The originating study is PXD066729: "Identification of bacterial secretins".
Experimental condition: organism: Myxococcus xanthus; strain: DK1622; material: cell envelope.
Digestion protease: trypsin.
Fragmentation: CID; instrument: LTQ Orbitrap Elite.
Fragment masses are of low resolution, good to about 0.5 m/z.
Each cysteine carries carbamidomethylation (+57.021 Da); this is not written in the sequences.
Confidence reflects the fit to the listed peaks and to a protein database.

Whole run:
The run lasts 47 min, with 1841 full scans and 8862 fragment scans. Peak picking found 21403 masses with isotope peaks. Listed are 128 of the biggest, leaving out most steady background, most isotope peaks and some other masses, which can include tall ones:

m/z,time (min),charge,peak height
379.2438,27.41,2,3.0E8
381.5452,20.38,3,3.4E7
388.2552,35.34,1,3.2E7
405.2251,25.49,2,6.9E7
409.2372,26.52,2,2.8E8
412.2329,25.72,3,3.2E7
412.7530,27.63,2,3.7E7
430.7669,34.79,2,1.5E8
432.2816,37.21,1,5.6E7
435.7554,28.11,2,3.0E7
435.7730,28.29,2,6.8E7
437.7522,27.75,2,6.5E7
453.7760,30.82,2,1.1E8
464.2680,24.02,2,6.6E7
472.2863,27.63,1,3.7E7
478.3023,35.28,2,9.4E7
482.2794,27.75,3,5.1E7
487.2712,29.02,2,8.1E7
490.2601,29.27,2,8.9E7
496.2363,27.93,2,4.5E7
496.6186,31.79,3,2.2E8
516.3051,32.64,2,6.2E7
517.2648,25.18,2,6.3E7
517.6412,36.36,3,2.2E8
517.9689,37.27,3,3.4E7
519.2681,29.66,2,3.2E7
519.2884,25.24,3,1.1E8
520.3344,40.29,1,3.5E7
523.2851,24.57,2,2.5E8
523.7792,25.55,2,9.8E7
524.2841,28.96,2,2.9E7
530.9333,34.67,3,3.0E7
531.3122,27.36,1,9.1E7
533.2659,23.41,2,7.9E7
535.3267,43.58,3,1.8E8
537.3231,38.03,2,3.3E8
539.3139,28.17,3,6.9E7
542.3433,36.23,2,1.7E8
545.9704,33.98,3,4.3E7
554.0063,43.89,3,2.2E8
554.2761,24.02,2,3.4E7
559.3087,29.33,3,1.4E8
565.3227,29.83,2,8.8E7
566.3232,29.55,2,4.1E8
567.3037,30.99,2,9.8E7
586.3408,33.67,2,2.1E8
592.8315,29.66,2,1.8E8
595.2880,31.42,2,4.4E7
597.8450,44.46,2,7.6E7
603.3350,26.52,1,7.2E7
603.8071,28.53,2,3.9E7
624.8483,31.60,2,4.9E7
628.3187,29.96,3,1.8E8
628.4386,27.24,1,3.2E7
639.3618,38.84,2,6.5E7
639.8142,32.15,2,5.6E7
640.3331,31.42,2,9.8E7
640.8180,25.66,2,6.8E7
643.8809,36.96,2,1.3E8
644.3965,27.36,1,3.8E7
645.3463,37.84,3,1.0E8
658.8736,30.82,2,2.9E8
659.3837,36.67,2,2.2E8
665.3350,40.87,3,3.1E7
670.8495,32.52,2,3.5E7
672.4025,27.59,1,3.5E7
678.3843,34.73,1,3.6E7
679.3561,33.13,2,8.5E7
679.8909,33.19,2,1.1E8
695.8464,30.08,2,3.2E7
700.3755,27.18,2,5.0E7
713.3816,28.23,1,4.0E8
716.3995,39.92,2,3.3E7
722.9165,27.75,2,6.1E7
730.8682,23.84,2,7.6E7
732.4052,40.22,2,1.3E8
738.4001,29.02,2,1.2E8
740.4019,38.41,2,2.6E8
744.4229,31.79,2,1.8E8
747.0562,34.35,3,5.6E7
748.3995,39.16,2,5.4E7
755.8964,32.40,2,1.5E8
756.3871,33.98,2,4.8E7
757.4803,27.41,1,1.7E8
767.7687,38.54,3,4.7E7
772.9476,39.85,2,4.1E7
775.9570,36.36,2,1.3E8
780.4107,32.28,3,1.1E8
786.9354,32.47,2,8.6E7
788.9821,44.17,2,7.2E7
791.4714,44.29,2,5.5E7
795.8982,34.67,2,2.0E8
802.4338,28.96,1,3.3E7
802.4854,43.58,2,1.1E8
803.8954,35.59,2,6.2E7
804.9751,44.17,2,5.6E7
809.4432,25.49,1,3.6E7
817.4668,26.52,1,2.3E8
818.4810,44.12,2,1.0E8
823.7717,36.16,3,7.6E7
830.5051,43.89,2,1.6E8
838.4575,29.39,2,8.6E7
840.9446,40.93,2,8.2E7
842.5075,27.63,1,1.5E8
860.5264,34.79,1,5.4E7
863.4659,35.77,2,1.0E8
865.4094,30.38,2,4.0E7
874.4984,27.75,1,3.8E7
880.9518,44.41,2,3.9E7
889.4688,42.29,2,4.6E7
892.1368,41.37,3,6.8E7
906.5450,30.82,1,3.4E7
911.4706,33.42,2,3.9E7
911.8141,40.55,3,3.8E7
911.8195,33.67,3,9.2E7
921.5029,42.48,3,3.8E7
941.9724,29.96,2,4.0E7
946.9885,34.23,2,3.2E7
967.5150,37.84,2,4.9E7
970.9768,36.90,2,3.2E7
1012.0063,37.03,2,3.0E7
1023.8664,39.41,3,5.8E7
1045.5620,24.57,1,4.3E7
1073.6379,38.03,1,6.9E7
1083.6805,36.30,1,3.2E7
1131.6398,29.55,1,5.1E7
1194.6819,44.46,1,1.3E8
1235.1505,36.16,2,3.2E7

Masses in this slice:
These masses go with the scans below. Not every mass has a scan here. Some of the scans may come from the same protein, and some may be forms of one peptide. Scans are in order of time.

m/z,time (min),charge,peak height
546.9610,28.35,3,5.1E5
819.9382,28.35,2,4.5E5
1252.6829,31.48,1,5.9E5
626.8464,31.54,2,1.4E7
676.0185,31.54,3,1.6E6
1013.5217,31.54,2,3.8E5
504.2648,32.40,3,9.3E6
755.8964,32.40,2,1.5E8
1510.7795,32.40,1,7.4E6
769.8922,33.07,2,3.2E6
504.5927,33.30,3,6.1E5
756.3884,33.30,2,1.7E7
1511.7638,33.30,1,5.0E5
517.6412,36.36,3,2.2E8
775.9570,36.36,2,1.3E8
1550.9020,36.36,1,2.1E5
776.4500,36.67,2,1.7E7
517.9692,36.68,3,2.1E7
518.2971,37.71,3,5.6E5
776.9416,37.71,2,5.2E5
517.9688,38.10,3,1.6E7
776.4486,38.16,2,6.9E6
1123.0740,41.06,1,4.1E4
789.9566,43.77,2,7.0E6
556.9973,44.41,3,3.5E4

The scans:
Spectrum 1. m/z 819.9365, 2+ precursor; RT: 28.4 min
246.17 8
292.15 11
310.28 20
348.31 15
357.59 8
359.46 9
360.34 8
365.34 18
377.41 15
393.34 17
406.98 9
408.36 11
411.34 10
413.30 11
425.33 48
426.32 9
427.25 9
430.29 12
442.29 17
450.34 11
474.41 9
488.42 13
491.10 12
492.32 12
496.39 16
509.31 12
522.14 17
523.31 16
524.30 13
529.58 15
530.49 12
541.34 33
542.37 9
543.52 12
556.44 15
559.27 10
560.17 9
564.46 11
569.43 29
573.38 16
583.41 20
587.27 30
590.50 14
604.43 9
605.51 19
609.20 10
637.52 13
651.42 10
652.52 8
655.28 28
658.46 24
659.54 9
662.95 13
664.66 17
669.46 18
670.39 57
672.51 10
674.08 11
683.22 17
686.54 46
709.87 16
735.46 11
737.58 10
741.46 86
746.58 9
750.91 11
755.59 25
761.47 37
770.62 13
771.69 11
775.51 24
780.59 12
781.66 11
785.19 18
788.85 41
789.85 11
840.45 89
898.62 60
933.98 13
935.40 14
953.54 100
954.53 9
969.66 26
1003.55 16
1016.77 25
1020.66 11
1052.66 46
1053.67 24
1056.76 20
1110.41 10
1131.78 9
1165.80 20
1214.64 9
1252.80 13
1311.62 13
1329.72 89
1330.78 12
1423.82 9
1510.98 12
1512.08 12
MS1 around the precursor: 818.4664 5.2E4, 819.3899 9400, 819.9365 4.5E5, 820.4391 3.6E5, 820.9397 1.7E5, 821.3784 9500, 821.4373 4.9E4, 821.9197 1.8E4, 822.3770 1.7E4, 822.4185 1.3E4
Top candidate: KGSNSLVIVASSADYK (confidence 99%)
From: General secretion pathway protein D (gspD, Q1D9E0, Myxococcus xanthus)
Peak annotations: 310.28 = y2, 425.33 = y3, 426.32 = y3+i, 474.41 = b5, 496.39 = y4, 569.43 = b6-H2O, 583.41 = y5, 587.27 = b6, 658.46 = a7, 669.46 = b7-NH3, 670.39 = y6, 686.54 = b7, 741.46 = y7, 840.45 = y8, 898.62 = b9, 953.54 = y9, 954.53 = y9+i, 969.66 = b10, 1052.66 = y10, 1053.67 = y10+i, 1056.76 = b11, 1165.80 = y11, 1252.80 = y12, 1329.72 = b14, 1330.78 = b14+i, 1510.98 = y15, 1512.08 = y15+i

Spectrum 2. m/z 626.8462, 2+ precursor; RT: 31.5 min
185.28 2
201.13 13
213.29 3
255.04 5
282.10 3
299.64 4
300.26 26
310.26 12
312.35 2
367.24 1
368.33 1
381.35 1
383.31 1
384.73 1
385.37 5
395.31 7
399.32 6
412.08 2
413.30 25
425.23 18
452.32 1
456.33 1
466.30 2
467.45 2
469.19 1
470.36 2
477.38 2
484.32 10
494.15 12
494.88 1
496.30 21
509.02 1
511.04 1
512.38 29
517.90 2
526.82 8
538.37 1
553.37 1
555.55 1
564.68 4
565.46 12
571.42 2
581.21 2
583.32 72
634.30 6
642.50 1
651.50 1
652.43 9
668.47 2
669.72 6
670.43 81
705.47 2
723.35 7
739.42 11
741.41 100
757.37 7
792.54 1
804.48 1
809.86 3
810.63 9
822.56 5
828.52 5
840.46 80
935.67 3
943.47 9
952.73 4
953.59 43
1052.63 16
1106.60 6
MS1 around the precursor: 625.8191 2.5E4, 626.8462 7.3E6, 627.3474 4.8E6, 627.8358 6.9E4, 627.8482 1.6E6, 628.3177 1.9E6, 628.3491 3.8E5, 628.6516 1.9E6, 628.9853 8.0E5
Relative to scan 1, the neutral mass is about 386.18 Da lighter. Shared peaks include that scan's y2, y3, y4, y5, y7, y8, y9 and y10. Moved by the same mass: scan 1's b6 to 201.13 (b2 here), b7 to 300.26 (b3 here), b9 to 512.38 (b5 here), b14 to 943.47 (b10 here).
Top candidate: SLVIVASSADYK (confidence 99%)
From: General secretion pathway protein D (gspD, Q1D9E0, Myxococcus xanthus)
Peak annotations: 201.13 = b2, 282.10 = b3-H2O, 300.26 = b3, 310.26 = y2, 385.37 = a4, 395.31 = b4-H2O, 413.30 = b4, 425.23 = y3, 484.32 = a5, 496.30 = y4, 512.38 = b5, 517.90 = y10-H2O^2, 526.82 = y10^2, 565.46 = b6-H2O, 583.32 = y5, 652.43 = b7-H2O, 670.43 = y6 or b7, 723.35 = y7-H2O, 739.42 = b8-H2O, 741.41 = y7, 757.37 = b8, 810.63 = b9-H2O, 822.56 = y8-H2O, 828.52 = b9, 840.46 = y8, 943.47 = b10, 953.59 = y9, 1052.63 = y10, 1106.60 = b11

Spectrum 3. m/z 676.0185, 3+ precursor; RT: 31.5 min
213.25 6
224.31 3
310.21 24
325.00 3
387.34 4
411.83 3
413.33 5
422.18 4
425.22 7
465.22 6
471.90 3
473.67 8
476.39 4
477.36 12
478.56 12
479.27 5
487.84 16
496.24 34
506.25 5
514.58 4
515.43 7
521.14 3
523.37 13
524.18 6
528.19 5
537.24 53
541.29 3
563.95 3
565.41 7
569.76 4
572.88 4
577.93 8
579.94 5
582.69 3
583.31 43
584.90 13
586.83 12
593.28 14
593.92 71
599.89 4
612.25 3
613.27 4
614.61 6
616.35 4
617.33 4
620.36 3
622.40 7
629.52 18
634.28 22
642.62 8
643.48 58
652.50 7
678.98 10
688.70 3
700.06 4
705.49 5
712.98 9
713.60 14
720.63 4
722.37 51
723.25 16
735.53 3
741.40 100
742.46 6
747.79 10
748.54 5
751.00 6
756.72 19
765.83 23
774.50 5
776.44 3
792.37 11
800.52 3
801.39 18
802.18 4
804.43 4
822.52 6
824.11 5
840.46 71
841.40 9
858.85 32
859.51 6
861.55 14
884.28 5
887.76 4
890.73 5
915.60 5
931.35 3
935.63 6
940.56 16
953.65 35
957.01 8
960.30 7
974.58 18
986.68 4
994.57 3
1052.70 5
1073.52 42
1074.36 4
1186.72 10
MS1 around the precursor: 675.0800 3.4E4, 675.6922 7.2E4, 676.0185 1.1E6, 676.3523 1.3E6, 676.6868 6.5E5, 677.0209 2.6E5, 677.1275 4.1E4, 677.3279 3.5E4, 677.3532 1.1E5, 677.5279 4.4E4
Against scan 1, this peptide measures about 387.18 Da heavier. Recurring here: that scan's y2, y3, y4, y5, y7, y8, y9 and y10. Moved by the same mass: scan 1's b5 to 861.55 (b9 here), b6 to 974.58 (b10 here), b7 to 1073.52 (b11 here).
Top candidate: ISADKGSN(deam)SLVIVASSADYK (confidence 95%)
From: General secretion pathway protein D (gspD, Q1D9E0, Myxococcus xanthus)
Peak annotations: 310.21 = y2, 387.34 = b4, 425.22 = y3, 477.36 = y9^2, 487.84 = b10^2, 496.24 = y4, 515.43 = b5, 537.24 = b11^2, 583.31 = y5, 584.90 = b12-H2O^2, 593.92 = b12^2, 643.48 = b13^2, 678.98 = b14^2, 713.60 = b15-H2O^2, 722.37 = b15^2, 741.40 = y7, 742.46 = y7+i, 756.72 = y15^2, 765.83 = b16^2, 774.50 = b8, 792.37 = b17-H2O^2, 801.39 = b17^2, 840.46 = y8, 841.40 = y8+i, 858.85 = b18^2, 861.55 = b9, 940.56 = b19^2, 953.65 = y9, 957.01 = y19^2, 974.58 = b10, 1052.70 = y10, 1073.52 = b11, 1074.36 = b11+i, 1186.72 = b12

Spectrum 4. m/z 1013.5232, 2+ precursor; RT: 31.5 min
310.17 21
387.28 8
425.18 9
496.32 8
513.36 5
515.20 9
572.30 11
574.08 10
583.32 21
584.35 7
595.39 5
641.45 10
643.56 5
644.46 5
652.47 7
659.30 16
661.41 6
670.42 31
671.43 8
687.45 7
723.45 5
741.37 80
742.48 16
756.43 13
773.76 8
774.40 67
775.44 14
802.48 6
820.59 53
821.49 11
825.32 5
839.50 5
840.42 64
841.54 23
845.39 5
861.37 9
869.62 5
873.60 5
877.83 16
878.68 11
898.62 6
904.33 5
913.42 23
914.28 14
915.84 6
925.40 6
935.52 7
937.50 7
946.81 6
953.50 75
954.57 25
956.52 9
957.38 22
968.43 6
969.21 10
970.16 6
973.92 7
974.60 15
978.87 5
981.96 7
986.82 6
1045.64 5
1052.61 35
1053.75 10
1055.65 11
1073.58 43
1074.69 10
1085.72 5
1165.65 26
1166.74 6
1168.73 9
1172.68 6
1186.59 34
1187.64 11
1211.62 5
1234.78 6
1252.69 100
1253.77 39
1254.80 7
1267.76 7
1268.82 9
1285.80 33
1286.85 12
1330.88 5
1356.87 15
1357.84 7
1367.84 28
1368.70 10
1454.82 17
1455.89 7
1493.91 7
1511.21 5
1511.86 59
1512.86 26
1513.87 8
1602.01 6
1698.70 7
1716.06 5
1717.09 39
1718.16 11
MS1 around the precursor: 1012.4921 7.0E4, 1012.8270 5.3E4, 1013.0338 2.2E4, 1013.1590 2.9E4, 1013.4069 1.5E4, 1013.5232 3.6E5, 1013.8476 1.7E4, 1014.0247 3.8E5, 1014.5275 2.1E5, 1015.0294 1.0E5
Same neutral mass as scan 3, in a different charge state and at about the same time. Recurring here: scan 3's y2, y3, y4, y5, y7, y8, y9 and y10.
Top candidate: ISADKGSN(deam)SLVIVASSADYK (confidence 99%)
From: General secretion pathway protein D (gspD, Q1D9E0, Myxococcus xanthus)
Peak annotations: 310.17 = y2, 387.28 = b4, 425.18 = y3, 496.32 = y4, 515.20 = b5, 572.30 = b6, 583.32 = y5, 584.35 = y5+i, 641.45 = b7-H2O, 659.30 = b7, 670.42 = y6, 671.43 = y6+i, 723.45 = y7-H2O, 741.37 = y7, 742.48 = y7+i, 756.43 = b8-H2O, 774.40 = b8, 775.44 = b8+i, 820.59 = y16^2, 840.42 = y8, 841.54 = y8+i, 861.37 = b9, 913.42 = y18^2, 935.52 = y9-H2O, 953.50 = y9, 954.57 = y9+i, 956.52 = b10-H2O, 974.60 = b10, 1045.64 = a11, 1052.61 = y10, 1053.75 = y10+i, 1055.65 = b11-H2O, 1073.58 = b11, 1074.69 = b11+i, 1165.65 = y11, 1166.74 = y11+i, 1168.73 = b12-H2O, 1186.59 = b12, 1187.64 = b12+i, 1234.78 = y12-H2O, 1252.69 = y12, 1253.77 = y12+i, 1267.76 = b13-H2O, 1285.80 = b13, 1286.85 = b13+i, 1356.87 = b14, 1357.84 = b14+i, 1367.84 = y13, 1368.70 = y13+i, 1454.82 = y14, 1455.89 = y14+i, 1493.91 = y15-H2O, 1511.86 = y15, 1602.01 = b17, 1717.09 = b18, 1718.16 = b18+i

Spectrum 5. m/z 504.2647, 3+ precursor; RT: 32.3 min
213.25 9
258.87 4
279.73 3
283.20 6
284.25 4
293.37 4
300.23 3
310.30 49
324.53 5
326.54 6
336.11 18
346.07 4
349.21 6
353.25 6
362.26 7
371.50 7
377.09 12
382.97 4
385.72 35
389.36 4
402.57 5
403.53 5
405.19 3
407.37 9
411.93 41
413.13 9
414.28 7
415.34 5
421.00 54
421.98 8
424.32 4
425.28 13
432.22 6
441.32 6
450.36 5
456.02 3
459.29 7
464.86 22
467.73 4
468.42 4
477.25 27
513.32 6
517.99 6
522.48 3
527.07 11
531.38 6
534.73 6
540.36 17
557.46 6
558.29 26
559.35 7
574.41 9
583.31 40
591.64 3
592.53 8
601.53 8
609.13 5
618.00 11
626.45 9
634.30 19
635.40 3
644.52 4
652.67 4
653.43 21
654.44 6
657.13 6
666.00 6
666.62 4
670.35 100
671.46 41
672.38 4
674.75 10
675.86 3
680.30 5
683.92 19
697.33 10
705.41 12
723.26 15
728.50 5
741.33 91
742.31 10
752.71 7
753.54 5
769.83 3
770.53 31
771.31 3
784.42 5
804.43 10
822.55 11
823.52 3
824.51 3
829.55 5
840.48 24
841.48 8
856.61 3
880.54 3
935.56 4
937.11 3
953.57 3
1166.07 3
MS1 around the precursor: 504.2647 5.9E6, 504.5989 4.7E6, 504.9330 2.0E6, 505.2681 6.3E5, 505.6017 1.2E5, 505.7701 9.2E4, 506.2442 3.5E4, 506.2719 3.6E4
Compared with scan 1, this peptide measures about 128.09 Da lighter. Shared peaks include scan 1's y2, y3, y5, y6, y7, y8 and y9. Shifted by that mass: scan 1's b6 to 459.29 (b5 here), b7 to 558.29 (b6 here), b9 to 770.53 (b8 here).
Top candidate: GSNSLVIVASSADYK (confidence 99%)
From: General secretion pathway protein D (gspD, Q1D9E0, Myxococcus xanthus)
Peak annotations: 213.25 = y3^2, 310.30 = y2, 336.11 = b7^2 or y6^2, 385.72 = b8^2, 411.93 = y8-H2O^2, 421.00 = y8^2, 425.28 = y3, 459.29 = b5, 464.86 = b10^2, 477.25 = y9^2, 527.07 = y10^2, 540.36 = b6-H2O, 558.29 = b6, 559.35 = b6+i, 574.41 = y11-H2O^2, 583.31 = y5, 601.53 = b13^2, 618.00 = y12-H2O^2, 653.43 = b7-H2O or y6-NH3, 670.35 = y6, 683.92 = y13^2, 741.33 = y7, 742.31 = y7+i, 770.53 = b8, 840.48 = y8, 953.57 = y9

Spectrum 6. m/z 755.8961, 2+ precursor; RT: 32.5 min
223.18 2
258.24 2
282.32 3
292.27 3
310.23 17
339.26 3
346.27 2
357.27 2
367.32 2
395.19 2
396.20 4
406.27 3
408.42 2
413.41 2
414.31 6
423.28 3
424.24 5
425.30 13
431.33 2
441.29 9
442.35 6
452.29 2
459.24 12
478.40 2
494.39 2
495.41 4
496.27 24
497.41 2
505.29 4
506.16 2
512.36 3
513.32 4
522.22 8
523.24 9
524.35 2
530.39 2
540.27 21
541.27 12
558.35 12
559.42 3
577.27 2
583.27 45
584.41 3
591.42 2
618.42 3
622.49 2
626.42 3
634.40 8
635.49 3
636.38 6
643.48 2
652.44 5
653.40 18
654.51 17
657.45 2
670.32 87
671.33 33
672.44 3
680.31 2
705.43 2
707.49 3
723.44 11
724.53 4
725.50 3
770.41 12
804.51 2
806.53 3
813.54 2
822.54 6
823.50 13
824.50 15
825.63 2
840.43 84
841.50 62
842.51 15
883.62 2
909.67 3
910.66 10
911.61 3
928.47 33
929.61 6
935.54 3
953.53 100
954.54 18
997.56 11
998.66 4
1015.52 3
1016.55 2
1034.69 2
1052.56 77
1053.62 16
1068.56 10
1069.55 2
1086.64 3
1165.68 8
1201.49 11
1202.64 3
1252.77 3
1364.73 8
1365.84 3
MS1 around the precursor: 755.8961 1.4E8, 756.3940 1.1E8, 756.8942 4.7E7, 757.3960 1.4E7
Same neutral mass as scan 5, at another charge and at about the same time. The peaks in common include scan 5's b6, b8, y2, y3, y5, y6, y8 and y9.
Top candidate: GSNSLVIVASSADYK (confidence 99%)
From: General secretion pathway protein D (gspD, Q1D9E0, Myxococcus xanthus)
Peak annotations: 292.27 = y2-H2O, 310.23 = y2, 346.27 = b4, 425.30 = y3, 431.33 = a5, 441.29 = b5-H2O, 459.24 = b5, 496.27 = y4, 497.41 = y4+i, 540.27 = b6-H2O, 558.35 = b6, 559.42 = b6+i, 583.27 = y5, 584.41 = y5+i, 653.40 = b7-H2O, 670.32 = y6, 723.44 = y7-H2O, 724.53 = y7-H2O+i, 770.41 = b8, 823.50 = b9-H2O, 824.50 = b9-NH3, 825.63 = b9-NH3+i, 840.43 = y8, 910.66 = b10-H2O, 928.47 = b10, 929.61 = b10+i, 935.54 = y9-H2O, 953.53 = y9, 954.54 = y9+i, 997.56 = b11-H2O, 1015.52 = b11, 1016.55 = b11+i, 1052.56 = y10, 1053.62 = y10+i, 1068.56 = b12-H2O, 1086.64 = b12, 1165.68 = y11, 1201.49 = b13, 1202.64 = b13+i, 1252.77 = y12, 1364.73 = b14, 1365.84 = b14+i

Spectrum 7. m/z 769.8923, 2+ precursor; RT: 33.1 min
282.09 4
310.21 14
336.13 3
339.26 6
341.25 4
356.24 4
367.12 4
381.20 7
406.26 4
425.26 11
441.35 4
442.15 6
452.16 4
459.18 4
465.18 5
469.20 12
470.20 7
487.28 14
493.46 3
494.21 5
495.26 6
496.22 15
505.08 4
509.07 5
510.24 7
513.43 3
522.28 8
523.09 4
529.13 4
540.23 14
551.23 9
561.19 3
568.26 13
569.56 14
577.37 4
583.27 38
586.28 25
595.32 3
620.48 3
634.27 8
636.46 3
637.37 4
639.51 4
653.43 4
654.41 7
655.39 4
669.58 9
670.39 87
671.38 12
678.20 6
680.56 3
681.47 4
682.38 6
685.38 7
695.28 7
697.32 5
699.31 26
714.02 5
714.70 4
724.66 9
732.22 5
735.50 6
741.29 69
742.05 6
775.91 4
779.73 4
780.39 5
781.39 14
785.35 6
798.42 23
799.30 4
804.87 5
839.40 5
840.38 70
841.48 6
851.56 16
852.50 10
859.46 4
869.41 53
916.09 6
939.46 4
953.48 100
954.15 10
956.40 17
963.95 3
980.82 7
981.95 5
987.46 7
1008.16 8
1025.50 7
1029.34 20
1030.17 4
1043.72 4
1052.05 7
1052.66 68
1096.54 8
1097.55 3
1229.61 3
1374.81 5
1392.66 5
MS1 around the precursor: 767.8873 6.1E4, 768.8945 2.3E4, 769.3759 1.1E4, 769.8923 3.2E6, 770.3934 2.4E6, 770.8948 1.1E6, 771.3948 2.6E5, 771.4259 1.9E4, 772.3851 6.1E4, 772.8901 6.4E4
Top candidate: (fo)-GSNSLVIVASSADYK (confidence 40%)
From: General secretion pathway protein D (gspD, Q1D9E0, Myxococcus xanthus), if the peptide is right
Peak annotations: 310.21 = y2, 425.26 = y3, 459.18 = a5, 469.20 = b5-H2O, 487.28 = b5, 496.22 = y4, 568.26 = b6-H2O, 583.27 = y5, 586.28 = b6, 670.39 = y6, 671.38 = y6+i, 682.38 = b7-NH3, 699.31 = b7, 741.29 = y7, 780.39 = b8-H2O, 781.39 = b8-NH3, 798.42 = b8, 799.30 = b8+i, 840.38 = y8, 851.56 = b9-H2O, 852.50 = b9-H2O+i, 869.41 = b9, 939.46 = b10-NH3, 953.48 = y9, 956.40 = b10, 1025.50 = b11-H2O, 1052.66 = y10, 1096.54 = b12-H2O, 1229.61 = b13, 1392.66 = b14

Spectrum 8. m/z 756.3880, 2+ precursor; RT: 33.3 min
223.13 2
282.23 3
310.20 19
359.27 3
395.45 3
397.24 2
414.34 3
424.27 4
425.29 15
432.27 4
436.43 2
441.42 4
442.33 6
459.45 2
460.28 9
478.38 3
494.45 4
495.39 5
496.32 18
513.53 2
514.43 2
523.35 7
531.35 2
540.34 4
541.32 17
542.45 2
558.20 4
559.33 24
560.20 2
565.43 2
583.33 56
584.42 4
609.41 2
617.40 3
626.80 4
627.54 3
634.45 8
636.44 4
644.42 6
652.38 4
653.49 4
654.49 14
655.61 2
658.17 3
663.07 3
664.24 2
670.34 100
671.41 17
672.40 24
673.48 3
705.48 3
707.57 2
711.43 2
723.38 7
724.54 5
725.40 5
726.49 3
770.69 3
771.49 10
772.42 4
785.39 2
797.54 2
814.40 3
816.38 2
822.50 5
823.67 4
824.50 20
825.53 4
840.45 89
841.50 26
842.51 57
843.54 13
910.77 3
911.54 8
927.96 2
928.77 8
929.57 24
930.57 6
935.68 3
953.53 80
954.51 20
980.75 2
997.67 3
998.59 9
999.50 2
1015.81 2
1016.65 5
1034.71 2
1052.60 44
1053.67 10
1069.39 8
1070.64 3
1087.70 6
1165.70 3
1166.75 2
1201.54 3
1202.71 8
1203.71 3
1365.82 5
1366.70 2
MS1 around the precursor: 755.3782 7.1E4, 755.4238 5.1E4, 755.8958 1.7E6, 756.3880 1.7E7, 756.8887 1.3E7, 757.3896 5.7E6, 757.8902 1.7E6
Against scan 6, the neutral mass is about 0.98 Da heavier. Recurring here: scan 6's y3, y4, y5, y6, y8, y9, y10 and y11.
Top candidate: GSN(deam)SLVIVASSADYK (confidence 90%)
From: General secretion pathway protein D (gspD, Q1D9E0, Myxococcus xanthus)
Peak annotations: 310.20 = y2, 425.29 = y3, 432.27 = a5, 442.33 = b5-H2O, 460.28 = b5, 496.32 = y4, 531.35 = a6, 541.32 = b6-H2O, 542.45 = b6-H2O+i, 559.33 = b6, 560.20 = b6+i, 583.33 = y5, 584.42 = y5+i, 644.42 = a7, 652.38 = y6-H2O, 654.49 = b7-H2O, 655.61 = b7-H2O+i, 670.34 = y6, 671.41 = y6+i, 672.40 = b7, 673.48 = b7+i, 723.38 = y7-H2O, 771.49 = b8, 772.42 = b8+i, 822.50 = y8-H2O, 824.50 = b9-H2O, 840.45 = y8, 841.50 = y8+i, 842.51 = b9, 843.54 = b9+i, 911.54 = b10-H2O, 929.57 = b10, 930.57 = b10+i, 953.53 = y9, 954.51 = y9+i, 998.59 = b11-H2O, 1016.65 = b11, 1034.71 = y10-H2O, 1052.60 = y10, 1053.67 = y10+i, 1070.64 = b12-NH3, 1087.70 = b12, 1165.70 = y11, 1166.75 = y11+i, 1202.71 = b13, 1203.71 = b13+i, 1365.82 = b14, 1366.70 = b14+i

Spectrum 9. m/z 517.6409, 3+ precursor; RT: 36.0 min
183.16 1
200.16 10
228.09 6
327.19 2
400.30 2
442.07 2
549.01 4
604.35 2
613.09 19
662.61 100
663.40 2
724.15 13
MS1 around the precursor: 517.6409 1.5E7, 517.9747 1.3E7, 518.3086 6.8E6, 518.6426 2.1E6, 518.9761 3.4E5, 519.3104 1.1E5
Top candidate: NIVQVIQQLDKPR (confidence 90%)
From: General secretion pathway protein D (gspD, Q1D9E0, Myxococcus xanthus)
Peak annotations: 200.16 = a2, 228.09 = b2, 327.19 = b3, 400.30 = y3, 442.07 = y11^3, 549.01 = y9^2, 613.09 = y10^2, 662.61 = y11^2

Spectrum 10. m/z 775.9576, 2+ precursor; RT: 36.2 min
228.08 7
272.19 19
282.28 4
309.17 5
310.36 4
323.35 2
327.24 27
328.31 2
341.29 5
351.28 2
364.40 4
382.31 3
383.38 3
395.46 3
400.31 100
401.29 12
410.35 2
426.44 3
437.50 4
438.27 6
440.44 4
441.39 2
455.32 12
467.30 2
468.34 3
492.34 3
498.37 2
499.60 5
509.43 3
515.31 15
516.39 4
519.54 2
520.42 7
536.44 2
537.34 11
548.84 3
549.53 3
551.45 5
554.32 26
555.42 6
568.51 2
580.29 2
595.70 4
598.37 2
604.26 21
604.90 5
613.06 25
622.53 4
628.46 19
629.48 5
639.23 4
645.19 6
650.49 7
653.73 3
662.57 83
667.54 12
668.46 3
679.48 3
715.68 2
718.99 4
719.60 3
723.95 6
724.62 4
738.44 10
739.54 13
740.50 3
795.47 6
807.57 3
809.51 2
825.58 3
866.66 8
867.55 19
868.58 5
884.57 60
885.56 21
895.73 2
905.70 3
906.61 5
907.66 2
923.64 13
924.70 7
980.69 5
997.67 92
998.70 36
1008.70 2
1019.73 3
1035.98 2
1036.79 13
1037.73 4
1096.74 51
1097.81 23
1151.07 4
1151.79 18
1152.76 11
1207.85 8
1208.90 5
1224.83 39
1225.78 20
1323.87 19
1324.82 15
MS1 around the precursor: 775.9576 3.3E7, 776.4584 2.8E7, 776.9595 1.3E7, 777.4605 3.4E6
The same neutral mass as scan 9, at another charge and at about the same time. Shared peaks include scan 9's b3, y3, y10^2 and y11^2.
Top candidate: NIVQVIQQLDKPR (confidence 99%)
From: General secretion pathway protein D (gspD, Q1D9E0, Myxococcus xanthus)
Peak annotations: 272.19 = y2, 309.17 = b3-H2O, 327.24 = b3, 382.31 = y3-H2O, 383.38 = y3-NH3, 400.31 = y3, 401.29 = y3+i, 438.27 = b4-NH3, 455.32 = b4, 498.37 = y4-NH3, 515.31 = y4, 516.39 = y4+i, 536.44 = b5-H2O, 537.34 = b5-NH3, 554.32 = b5, 555.42 = b5+i, 613.06 = y10^2, 628.46 = y5, 629.48 = y5+i, 650.49 = b6-NH3, 662.57 = y11^2, 667.54 = b6, 668.46 = b6+i, 738.44 = y6-H2O, 739.54 = y6-NH3, 740.50 = y6-NH3+i, 795.47 = b7, 866.66 = y7-H2O, 867.55 = y7-NH3, 868.58 = y7-NH3+i, 884.57 = y7, 885.56 = y7+i, 906.61 = b8-NH3, 907.66 = b8-NH3+i, 923.64 = b8, 924.70 = b8+i, 980.69 = y8-NH3, 997.67 = y8, 998.70 = y8+i, 1008.70 = a9, 1019.73 = b9-NH3, 1036.79 = b9, 1037.73 = b9+i, 1096.74 = y9, 1097.81 = y9+i, 1151.79 = b10, 1152.76 = b10+i, 1207.85 = y10-NH3, 1208.90 = y10-NH3+i, 1224.83 = y10, 1225.78 = y10+i, 1323.87 = y11, 1324.82 = y11+i

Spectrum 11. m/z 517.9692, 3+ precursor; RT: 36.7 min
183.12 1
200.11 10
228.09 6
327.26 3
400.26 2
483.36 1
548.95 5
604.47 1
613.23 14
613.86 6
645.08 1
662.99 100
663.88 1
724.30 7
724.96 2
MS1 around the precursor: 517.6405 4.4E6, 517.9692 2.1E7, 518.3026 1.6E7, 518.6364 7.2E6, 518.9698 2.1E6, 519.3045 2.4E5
Top candidate: NIVQ(deam)VIQQLDKPR (confidence 45%); NIVQVIQ(deam)QLDKPR (confidence 20%); NIVQVIQQ(deam)LDKPR (confidence 20%)
The fragments leave the site open.
From: General secretion pathway protein D (gspD, Q1D9E0, Myxococcus xanthus)
Peak annotations under the best match: 200.11 = a2, 228.09 = b2, 327.26 = b3, 400.26 = y3, 548.95 = y9^2, 613.23 = y10^2, 662.99 = y11^2

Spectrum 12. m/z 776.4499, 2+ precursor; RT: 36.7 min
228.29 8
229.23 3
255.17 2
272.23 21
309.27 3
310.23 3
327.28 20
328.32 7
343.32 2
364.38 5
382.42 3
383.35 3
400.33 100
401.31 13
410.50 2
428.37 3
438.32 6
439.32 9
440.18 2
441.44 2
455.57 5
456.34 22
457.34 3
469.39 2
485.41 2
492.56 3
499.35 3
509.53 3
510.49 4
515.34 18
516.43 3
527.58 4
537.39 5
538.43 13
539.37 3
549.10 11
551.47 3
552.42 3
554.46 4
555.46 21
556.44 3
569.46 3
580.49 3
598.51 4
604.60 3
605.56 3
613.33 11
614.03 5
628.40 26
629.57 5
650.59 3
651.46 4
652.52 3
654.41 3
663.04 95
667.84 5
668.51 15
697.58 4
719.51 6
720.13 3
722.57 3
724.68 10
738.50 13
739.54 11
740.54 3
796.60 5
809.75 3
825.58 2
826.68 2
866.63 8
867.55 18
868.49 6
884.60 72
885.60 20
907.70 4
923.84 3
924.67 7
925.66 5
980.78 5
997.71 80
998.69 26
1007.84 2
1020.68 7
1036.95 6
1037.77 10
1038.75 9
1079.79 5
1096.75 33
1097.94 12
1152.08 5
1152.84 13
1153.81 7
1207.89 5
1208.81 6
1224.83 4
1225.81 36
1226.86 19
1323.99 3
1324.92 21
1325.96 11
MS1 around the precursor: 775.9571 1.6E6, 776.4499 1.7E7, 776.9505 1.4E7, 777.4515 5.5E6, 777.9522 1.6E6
Relative to scan 9, the neutral mass is about 0.98 Da heavier. Recurring here: that scan's b2, b3, y3, y9^2, y10^2 and y11^2.
Top candidate: NIVQ(deam)VIQQLDKPR (confidence 99%)
From: General secretion pathway protein D (gspD, Q1D9E0, Myxococcus xanthus)
Peak annotations: 228.29 = b2, 272.23 = y2, 309.27 = b3-H2O, 327.28 = b3, 382.42 = y3-H2O, 383.35 = y3-NH3, 400.33 = y3, 401.31 = y3+i, 428.37 = a4, 438.32 = b4-H2O, 439.32 = b4-NH3, 440.18 = b4-NH3+i, 456.34 = b4, 457.34 = b4+i, 515.34 = y4, 516.43 = y4+i, 537.39 = b5-H2O, 538.43 = b5-NH3, 539.37 = b5-NH3+i, 549.10 = y9^2, 555.46 = b5, 556.44 = b5+i, 613.33 = y10^2, 628.40 = y5, 629.57 = y5+i, 651.46 = b6-NH3, 663.04 = y11^2, 668.51 = b6, 738.50 = y6-H2O, 796.60 = b7, 866.63 = y7-H2O, 867.55 = y7-NH3, 868.49 = y7-NH3+i, 884.60 = y7, 885.60 = y7+i, 924.67 = b8, 925.66 = b8+i, 997.71 = y8, 998.69 = y8+i, 1020.68 = b9-NH3, 1037.77 = b9, 1079.79 = y9-NH3, 1096.75 = y9, 1097.94 = y9+i, 1152.84 = b10, 1153.81 = b10+i, 1208.81 = y10-NH3, 1225.81 = y10, 1226.86 = y10+i, 1324.92 = y11, 1325.96 = y11+i

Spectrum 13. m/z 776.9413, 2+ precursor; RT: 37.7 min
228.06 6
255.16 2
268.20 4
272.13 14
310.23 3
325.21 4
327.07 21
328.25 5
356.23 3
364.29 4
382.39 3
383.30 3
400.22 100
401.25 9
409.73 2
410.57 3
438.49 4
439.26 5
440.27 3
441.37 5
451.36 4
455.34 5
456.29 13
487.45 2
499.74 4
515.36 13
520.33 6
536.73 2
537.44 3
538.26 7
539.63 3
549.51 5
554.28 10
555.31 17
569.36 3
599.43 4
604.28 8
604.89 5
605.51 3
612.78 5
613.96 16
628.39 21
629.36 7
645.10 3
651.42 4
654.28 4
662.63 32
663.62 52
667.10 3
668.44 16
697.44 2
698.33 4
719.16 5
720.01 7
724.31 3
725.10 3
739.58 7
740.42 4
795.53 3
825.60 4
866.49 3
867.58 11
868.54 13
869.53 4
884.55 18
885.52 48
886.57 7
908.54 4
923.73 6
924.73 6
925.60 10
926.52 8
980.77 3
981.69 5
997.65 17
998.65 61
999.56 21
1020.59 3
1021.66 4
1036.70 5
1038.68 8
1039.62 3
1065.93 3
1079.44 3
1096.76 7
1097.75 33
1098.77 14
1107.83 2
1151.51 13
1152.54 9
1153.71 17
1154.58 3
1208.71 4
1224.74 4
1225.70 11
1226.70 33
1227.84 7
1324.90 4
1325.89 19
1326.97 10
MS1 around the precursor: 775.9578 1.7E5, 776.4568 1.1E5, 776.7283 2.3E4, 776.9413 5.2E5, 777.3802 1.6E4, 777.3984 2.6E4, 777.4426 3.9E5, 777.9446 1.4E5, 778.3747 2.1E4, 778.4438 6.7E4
Relative to scan 12, the neutral mass is about 0.98 Da heavier. Shared peaks include that scan's b4, b5, b6, y2, y3, y4 and y5.
Top candidate: NIVQ(deam)VIQQ(deam)LDKPR (confidence 90%); NIVQ(deam)VIQ(deam)QLDKPR (confidence 10%)
The fragments leave the site open.
From: General secretion pathway protein D (gspD, Q1D9E0, Myxococcus xanthus)
Peak annotations under the best match: 255.16 = y2-NH3, 272.13 = y2, 310.23 = b3-NH3, 382.39 = y3-H2O, 383.30 = y3-NH3, 400.22 = y3, 401.25 = y3+i, 439.26 = b4-NH3, 456.29 = b4, 515.36 = y4, 537.44 = b5-H2O, 538.26 = b5-NH3, 555.31 = b5, 613.96 = y10^2, 628.39 = y5, 629.36 = y5+i, 651.42 = b6-NH3, 663.62 = y11^2, 668.44 = b6, 867.58 = y7-H2O, 868.54 = y7-NH3, 869.53 = y7-NH3+i, 885.52 = y7, 886.57 = y7+i, 908.54 = b8-NH3, 925.60 = b8, 998.65 = y8, 999.56 = y8+i, 1020.59 = b9-H2O, 1021.66 = b9-NH3, 1038.68 = b9, 1039.62 = b9+i, 1097.75 = y9, 1098.77 = y9+i, 1153.71 = b10, 1154.58 = b10+i, 1208.71 = y10-H2O, 1226.70 = y10, 1227.84 = y10+i, 1325.89 = y11, 1326.97 = y11+i

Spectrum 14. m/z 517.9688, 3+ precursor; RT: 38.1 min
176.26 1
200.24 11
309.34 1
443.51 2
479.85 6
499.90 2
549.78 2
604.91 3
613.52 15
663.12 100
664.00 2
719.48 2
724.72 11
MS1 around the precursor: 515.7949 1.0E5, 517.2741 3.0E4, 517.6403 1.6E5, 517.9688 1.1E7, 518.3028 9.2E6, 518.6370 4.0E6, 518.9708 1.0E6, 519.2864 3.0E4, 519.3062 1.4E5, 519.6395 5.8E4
Top candidate: NIVQVIQ(deam)QLDKPR (confidence 50%); NIVQVIQQ(deam)LDKPR (confidence 45%)
The fragments leave the site open.
From: General secretion pathway protein D (gspD, Q1D9E0, Myxococcus xanthus)
Peak annotations under the best match: 200.24 = a2, 549.78 = y9^2, 613.52 = y10^2, 663.12 = y11^2, 719.48 = y12^2

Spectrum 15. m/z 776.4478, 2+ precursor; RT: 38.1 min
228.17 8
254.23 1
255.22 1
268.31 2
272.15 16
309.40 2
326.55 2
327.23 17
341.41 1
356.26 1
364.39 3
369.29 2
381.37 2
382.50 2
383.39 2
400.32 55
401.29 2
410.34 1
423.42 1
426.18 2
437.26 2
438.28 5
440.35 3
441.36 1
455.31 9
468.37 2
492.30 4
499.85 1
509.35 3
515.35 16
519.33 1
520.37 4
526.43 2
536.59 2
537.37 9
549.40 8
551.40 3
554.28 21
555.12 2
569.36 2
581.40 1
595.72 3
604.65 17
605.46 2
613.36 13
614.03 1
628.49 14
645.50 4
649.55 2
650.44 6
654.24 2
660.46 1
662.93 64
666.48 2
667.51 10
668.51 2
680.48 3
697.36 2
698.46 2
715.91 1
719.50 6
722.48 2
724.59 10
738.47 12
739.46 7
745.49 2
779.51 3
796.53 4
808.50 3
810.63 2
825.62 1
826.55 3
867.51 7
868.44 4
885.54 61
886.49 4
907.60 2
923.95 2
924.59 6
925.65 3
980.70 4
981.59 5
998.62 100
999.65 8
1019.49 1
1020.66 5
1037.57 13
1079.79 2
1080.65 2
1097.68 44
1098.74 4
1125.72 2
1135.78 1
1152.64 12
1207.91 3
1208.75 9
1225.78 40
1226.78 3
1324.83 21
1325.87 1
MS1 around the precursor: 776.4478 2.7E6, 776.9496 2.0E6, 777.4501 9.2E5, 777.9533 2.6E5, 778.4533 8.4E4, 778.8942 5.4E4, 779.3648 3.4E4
The same precursor as scan 12. A modification may sit on another residue here, which would move the fragments between the two sites. The peaks in common include that scan's y3, y4, y5, y9^2, y10, y10^2, y11 and y11^2.
Top candidate: NIVQVIQ(deam)QLDKPR (confidence 98%)
From: General secretion pathway protein D (gspD, Q1D9E0, Myxococcus xanthus)
Peak annotations: 228.17 = b2, 272.15 = y2, 327.23 = b3, 400.32 = y3, 401.29 = y3+i, 438.28 = b4-NH3, 455.31 = b4, 515.35 = y4, 537.37 = b5-NH3, 549.40 = y9^2, 554.28 = b5, 555.12 = b5+i, 604.65 = y10-H2O^2, 613.36 = y10^2, 628.49 = y5, 650.44 = b6-NH3, 662.93 = y11^2, 667.51 = b6, 668.51 = b6+i, 719.50 = y12^2, 738.47 = y6-H2O, 779.51 = b7-NH3, 796.53 = b7, 867.51 = y7-H2O, 885.54 = y7, 886.49 = y7+i, 924.59 = b8, 925.65 = b8+i, 980.70 = y8-H2O, 981.59 = y8-NH3, 998.62 = y8, 999.65 = y8+i, 1020.66 = b9-NH3, 1037.57 = b9, 1097.68 = y9, 1098.74 = y9+i, 1152.64 = b10, 1208.75 = y10-NH3, 1225.78 = y10, 1226.78 = y10+i, 1324.83 = y11, 1325.87 = y11+i

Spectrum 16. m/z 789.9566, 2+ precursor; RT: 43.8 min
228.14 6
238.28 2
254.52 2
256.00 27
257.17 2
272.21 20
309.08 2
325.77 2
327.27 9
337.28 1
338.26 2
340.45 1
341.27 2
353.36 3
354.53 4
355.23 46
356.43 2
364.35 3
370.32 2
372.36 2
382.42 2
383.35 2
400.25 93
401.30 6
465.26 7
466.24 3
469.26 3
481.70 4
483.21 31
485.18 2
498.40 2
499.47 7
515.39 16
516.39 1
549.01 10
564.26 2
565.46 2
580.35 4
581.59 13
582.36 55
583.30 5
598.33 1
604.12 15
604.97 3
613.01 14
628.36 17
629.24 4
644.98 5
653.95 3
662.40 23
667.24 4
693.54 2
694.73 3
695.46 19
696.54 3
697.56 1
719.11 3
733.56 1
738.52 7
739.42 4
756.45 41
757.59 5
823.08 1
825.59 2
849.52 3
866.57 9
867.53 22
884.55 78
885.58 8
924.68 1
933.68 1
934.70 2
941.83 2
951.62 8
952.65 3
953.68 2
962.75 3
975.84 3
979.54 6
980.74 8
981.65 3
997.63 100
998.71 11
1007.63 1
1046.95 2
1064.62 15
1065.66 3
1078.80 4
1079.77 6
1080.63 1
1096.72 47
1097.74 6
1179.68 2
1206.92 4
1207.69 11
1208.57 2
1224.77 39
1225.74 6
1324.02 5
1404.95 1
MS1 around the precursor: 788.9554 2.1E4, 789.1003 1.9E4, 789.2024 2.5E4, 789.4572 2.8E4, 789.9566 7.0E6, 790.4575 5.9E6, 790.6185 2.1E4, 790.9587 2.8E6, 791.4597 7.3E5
Against scan 9, this peptide measures about 28.00 Da heavier. Recurring here: that scan's y3, y9^2, y10^2 and y11^2. Shifted by that mass: scan 9's b2 to 256.00, b3 to 355.23.
Top candidate: (fo)-NIVQVIQQLDKPR (confidence 90%)
From: General secretion pathway protein D (gspD, Q1D9E0, Myxococcus xanthus)
Peak annotations: 228.14 = a2, 256.00 = b2, 272.21 = y2, 327.27 = a3, 338.26 = b3-NH3, 355.23 = b3, 400.25 = y3, 401.30 = y3+i, 465.26 = b4-H2O, 483.21 = b4, 499.47 = y8^2, 515.39 = y4, 516.39 = y4+i, 549.01 = y9^2, 564.26 = b5-H2O, 582.36 = b5, 583.30 = b5+i, 604.12 = y10-H2O^2, 613.01 = y10^2, 628.36 = y5, 629.24 = y5+i, 662.40 = y11^2, 695.46 = b6, 696.54 = b6+i, 719.11 = y12^2, 738.52 = y6-H2O, 756.45 = y6, 757.59 = y6+i, 866.57 = y7-H2O, 867.53 = y7-NH3, 884.55 = y7, 885.58 = y7+i, 951.62 = b8, 952.65 = b8+i, 979.54 = y8-H2O, 997.63 = y8, 998.71 = y8+i, 1064.62 = b9, 1065.66 = b9+i, 1078.80 = y9-H2O, 1096.72 = y9, 1097.74 = y9+i, 1179.68 = b10, 1207.69 = y10-NH3, 1208.57 = y10-NH3+i, 1224.77 = y10, 1225.74 = y10+i

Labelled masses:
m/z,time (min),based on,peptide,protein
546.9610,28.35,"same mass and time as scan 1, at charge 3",KGSNSLVIVASSADYK,gspD
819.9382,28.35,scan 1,KGSNSLVIVASSADYK,gspD
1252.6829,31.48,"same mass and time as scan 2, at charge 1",SLVIVASSADYK,gspD
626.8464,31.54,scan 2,SLVIVASSADYK,gspD
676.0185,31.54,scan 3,ISADKGSN(deam)SLVIVASSADYK,gspD
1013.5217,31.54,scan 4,ISADKGSN(deam)SLVIVASSADYK,gspD
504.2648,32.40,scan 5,GSNSLVIVASSADYK,gspD
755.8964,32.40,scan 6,GSNSLVIVASSADYK,gspD
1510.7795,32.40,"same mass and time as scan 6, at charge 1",GSNSLVIVASSADYK,gspD
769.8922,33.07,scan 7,(fo)-GSNSLVIVASSADYK (only a guess),"gspD, if the peptide is right"
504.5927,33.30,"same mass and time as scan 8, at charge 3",GSN(deam)SLVIVASSADYK,gspD
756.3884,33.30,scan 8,GSN(deam)SLVIVASSADYK,gspD
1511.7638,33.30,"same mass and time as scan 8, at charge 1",GSN(deam)SLVIVASSADYK,gspD
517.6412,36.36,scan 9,NIVQVIQQLDKPR,gspD
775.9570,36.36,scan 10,NIVQVIQQLDKPR,gspD
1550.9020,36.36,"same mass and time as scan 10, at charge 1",NIVQVIQQLDKPR,gspD
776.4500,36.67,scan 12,NIVQ(deam)VIQQLDKPR,gspD
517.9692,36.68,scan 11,NIVQ(deam)VIQQLDKPR (site uncertain),gspD
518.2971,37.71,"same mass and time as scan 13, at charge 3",NIVQ(deam)VIQQ(deam)LDKPR (site uncertain),gspD
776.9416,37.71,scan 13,NIVQ(deam)VIQQ(deam)LDKPR (site uncertain),gspD
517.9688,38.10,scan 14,NIVQVIQ(deam)QLDKPR (site uncertain),gspD
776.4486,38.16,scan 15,NIVQVIQ(deam)QLDKPR,gspD
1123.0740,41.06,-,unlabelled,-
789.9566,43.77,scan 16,(fo)-NIVQVIQQLDKPR,gspD
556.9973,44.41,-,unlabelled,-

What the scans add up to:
- Scans 1, 2, 3, 4, 5, 6, 8, 9, 10, 11, 12, 13, 14, 15 and 16: 5 peptides of General secretion pathway protein D (gspD, Q1D9E0, Myxococcus xanthus). These scans cover residues 399-431 of its 863 residues. Scan 7 may belong here too.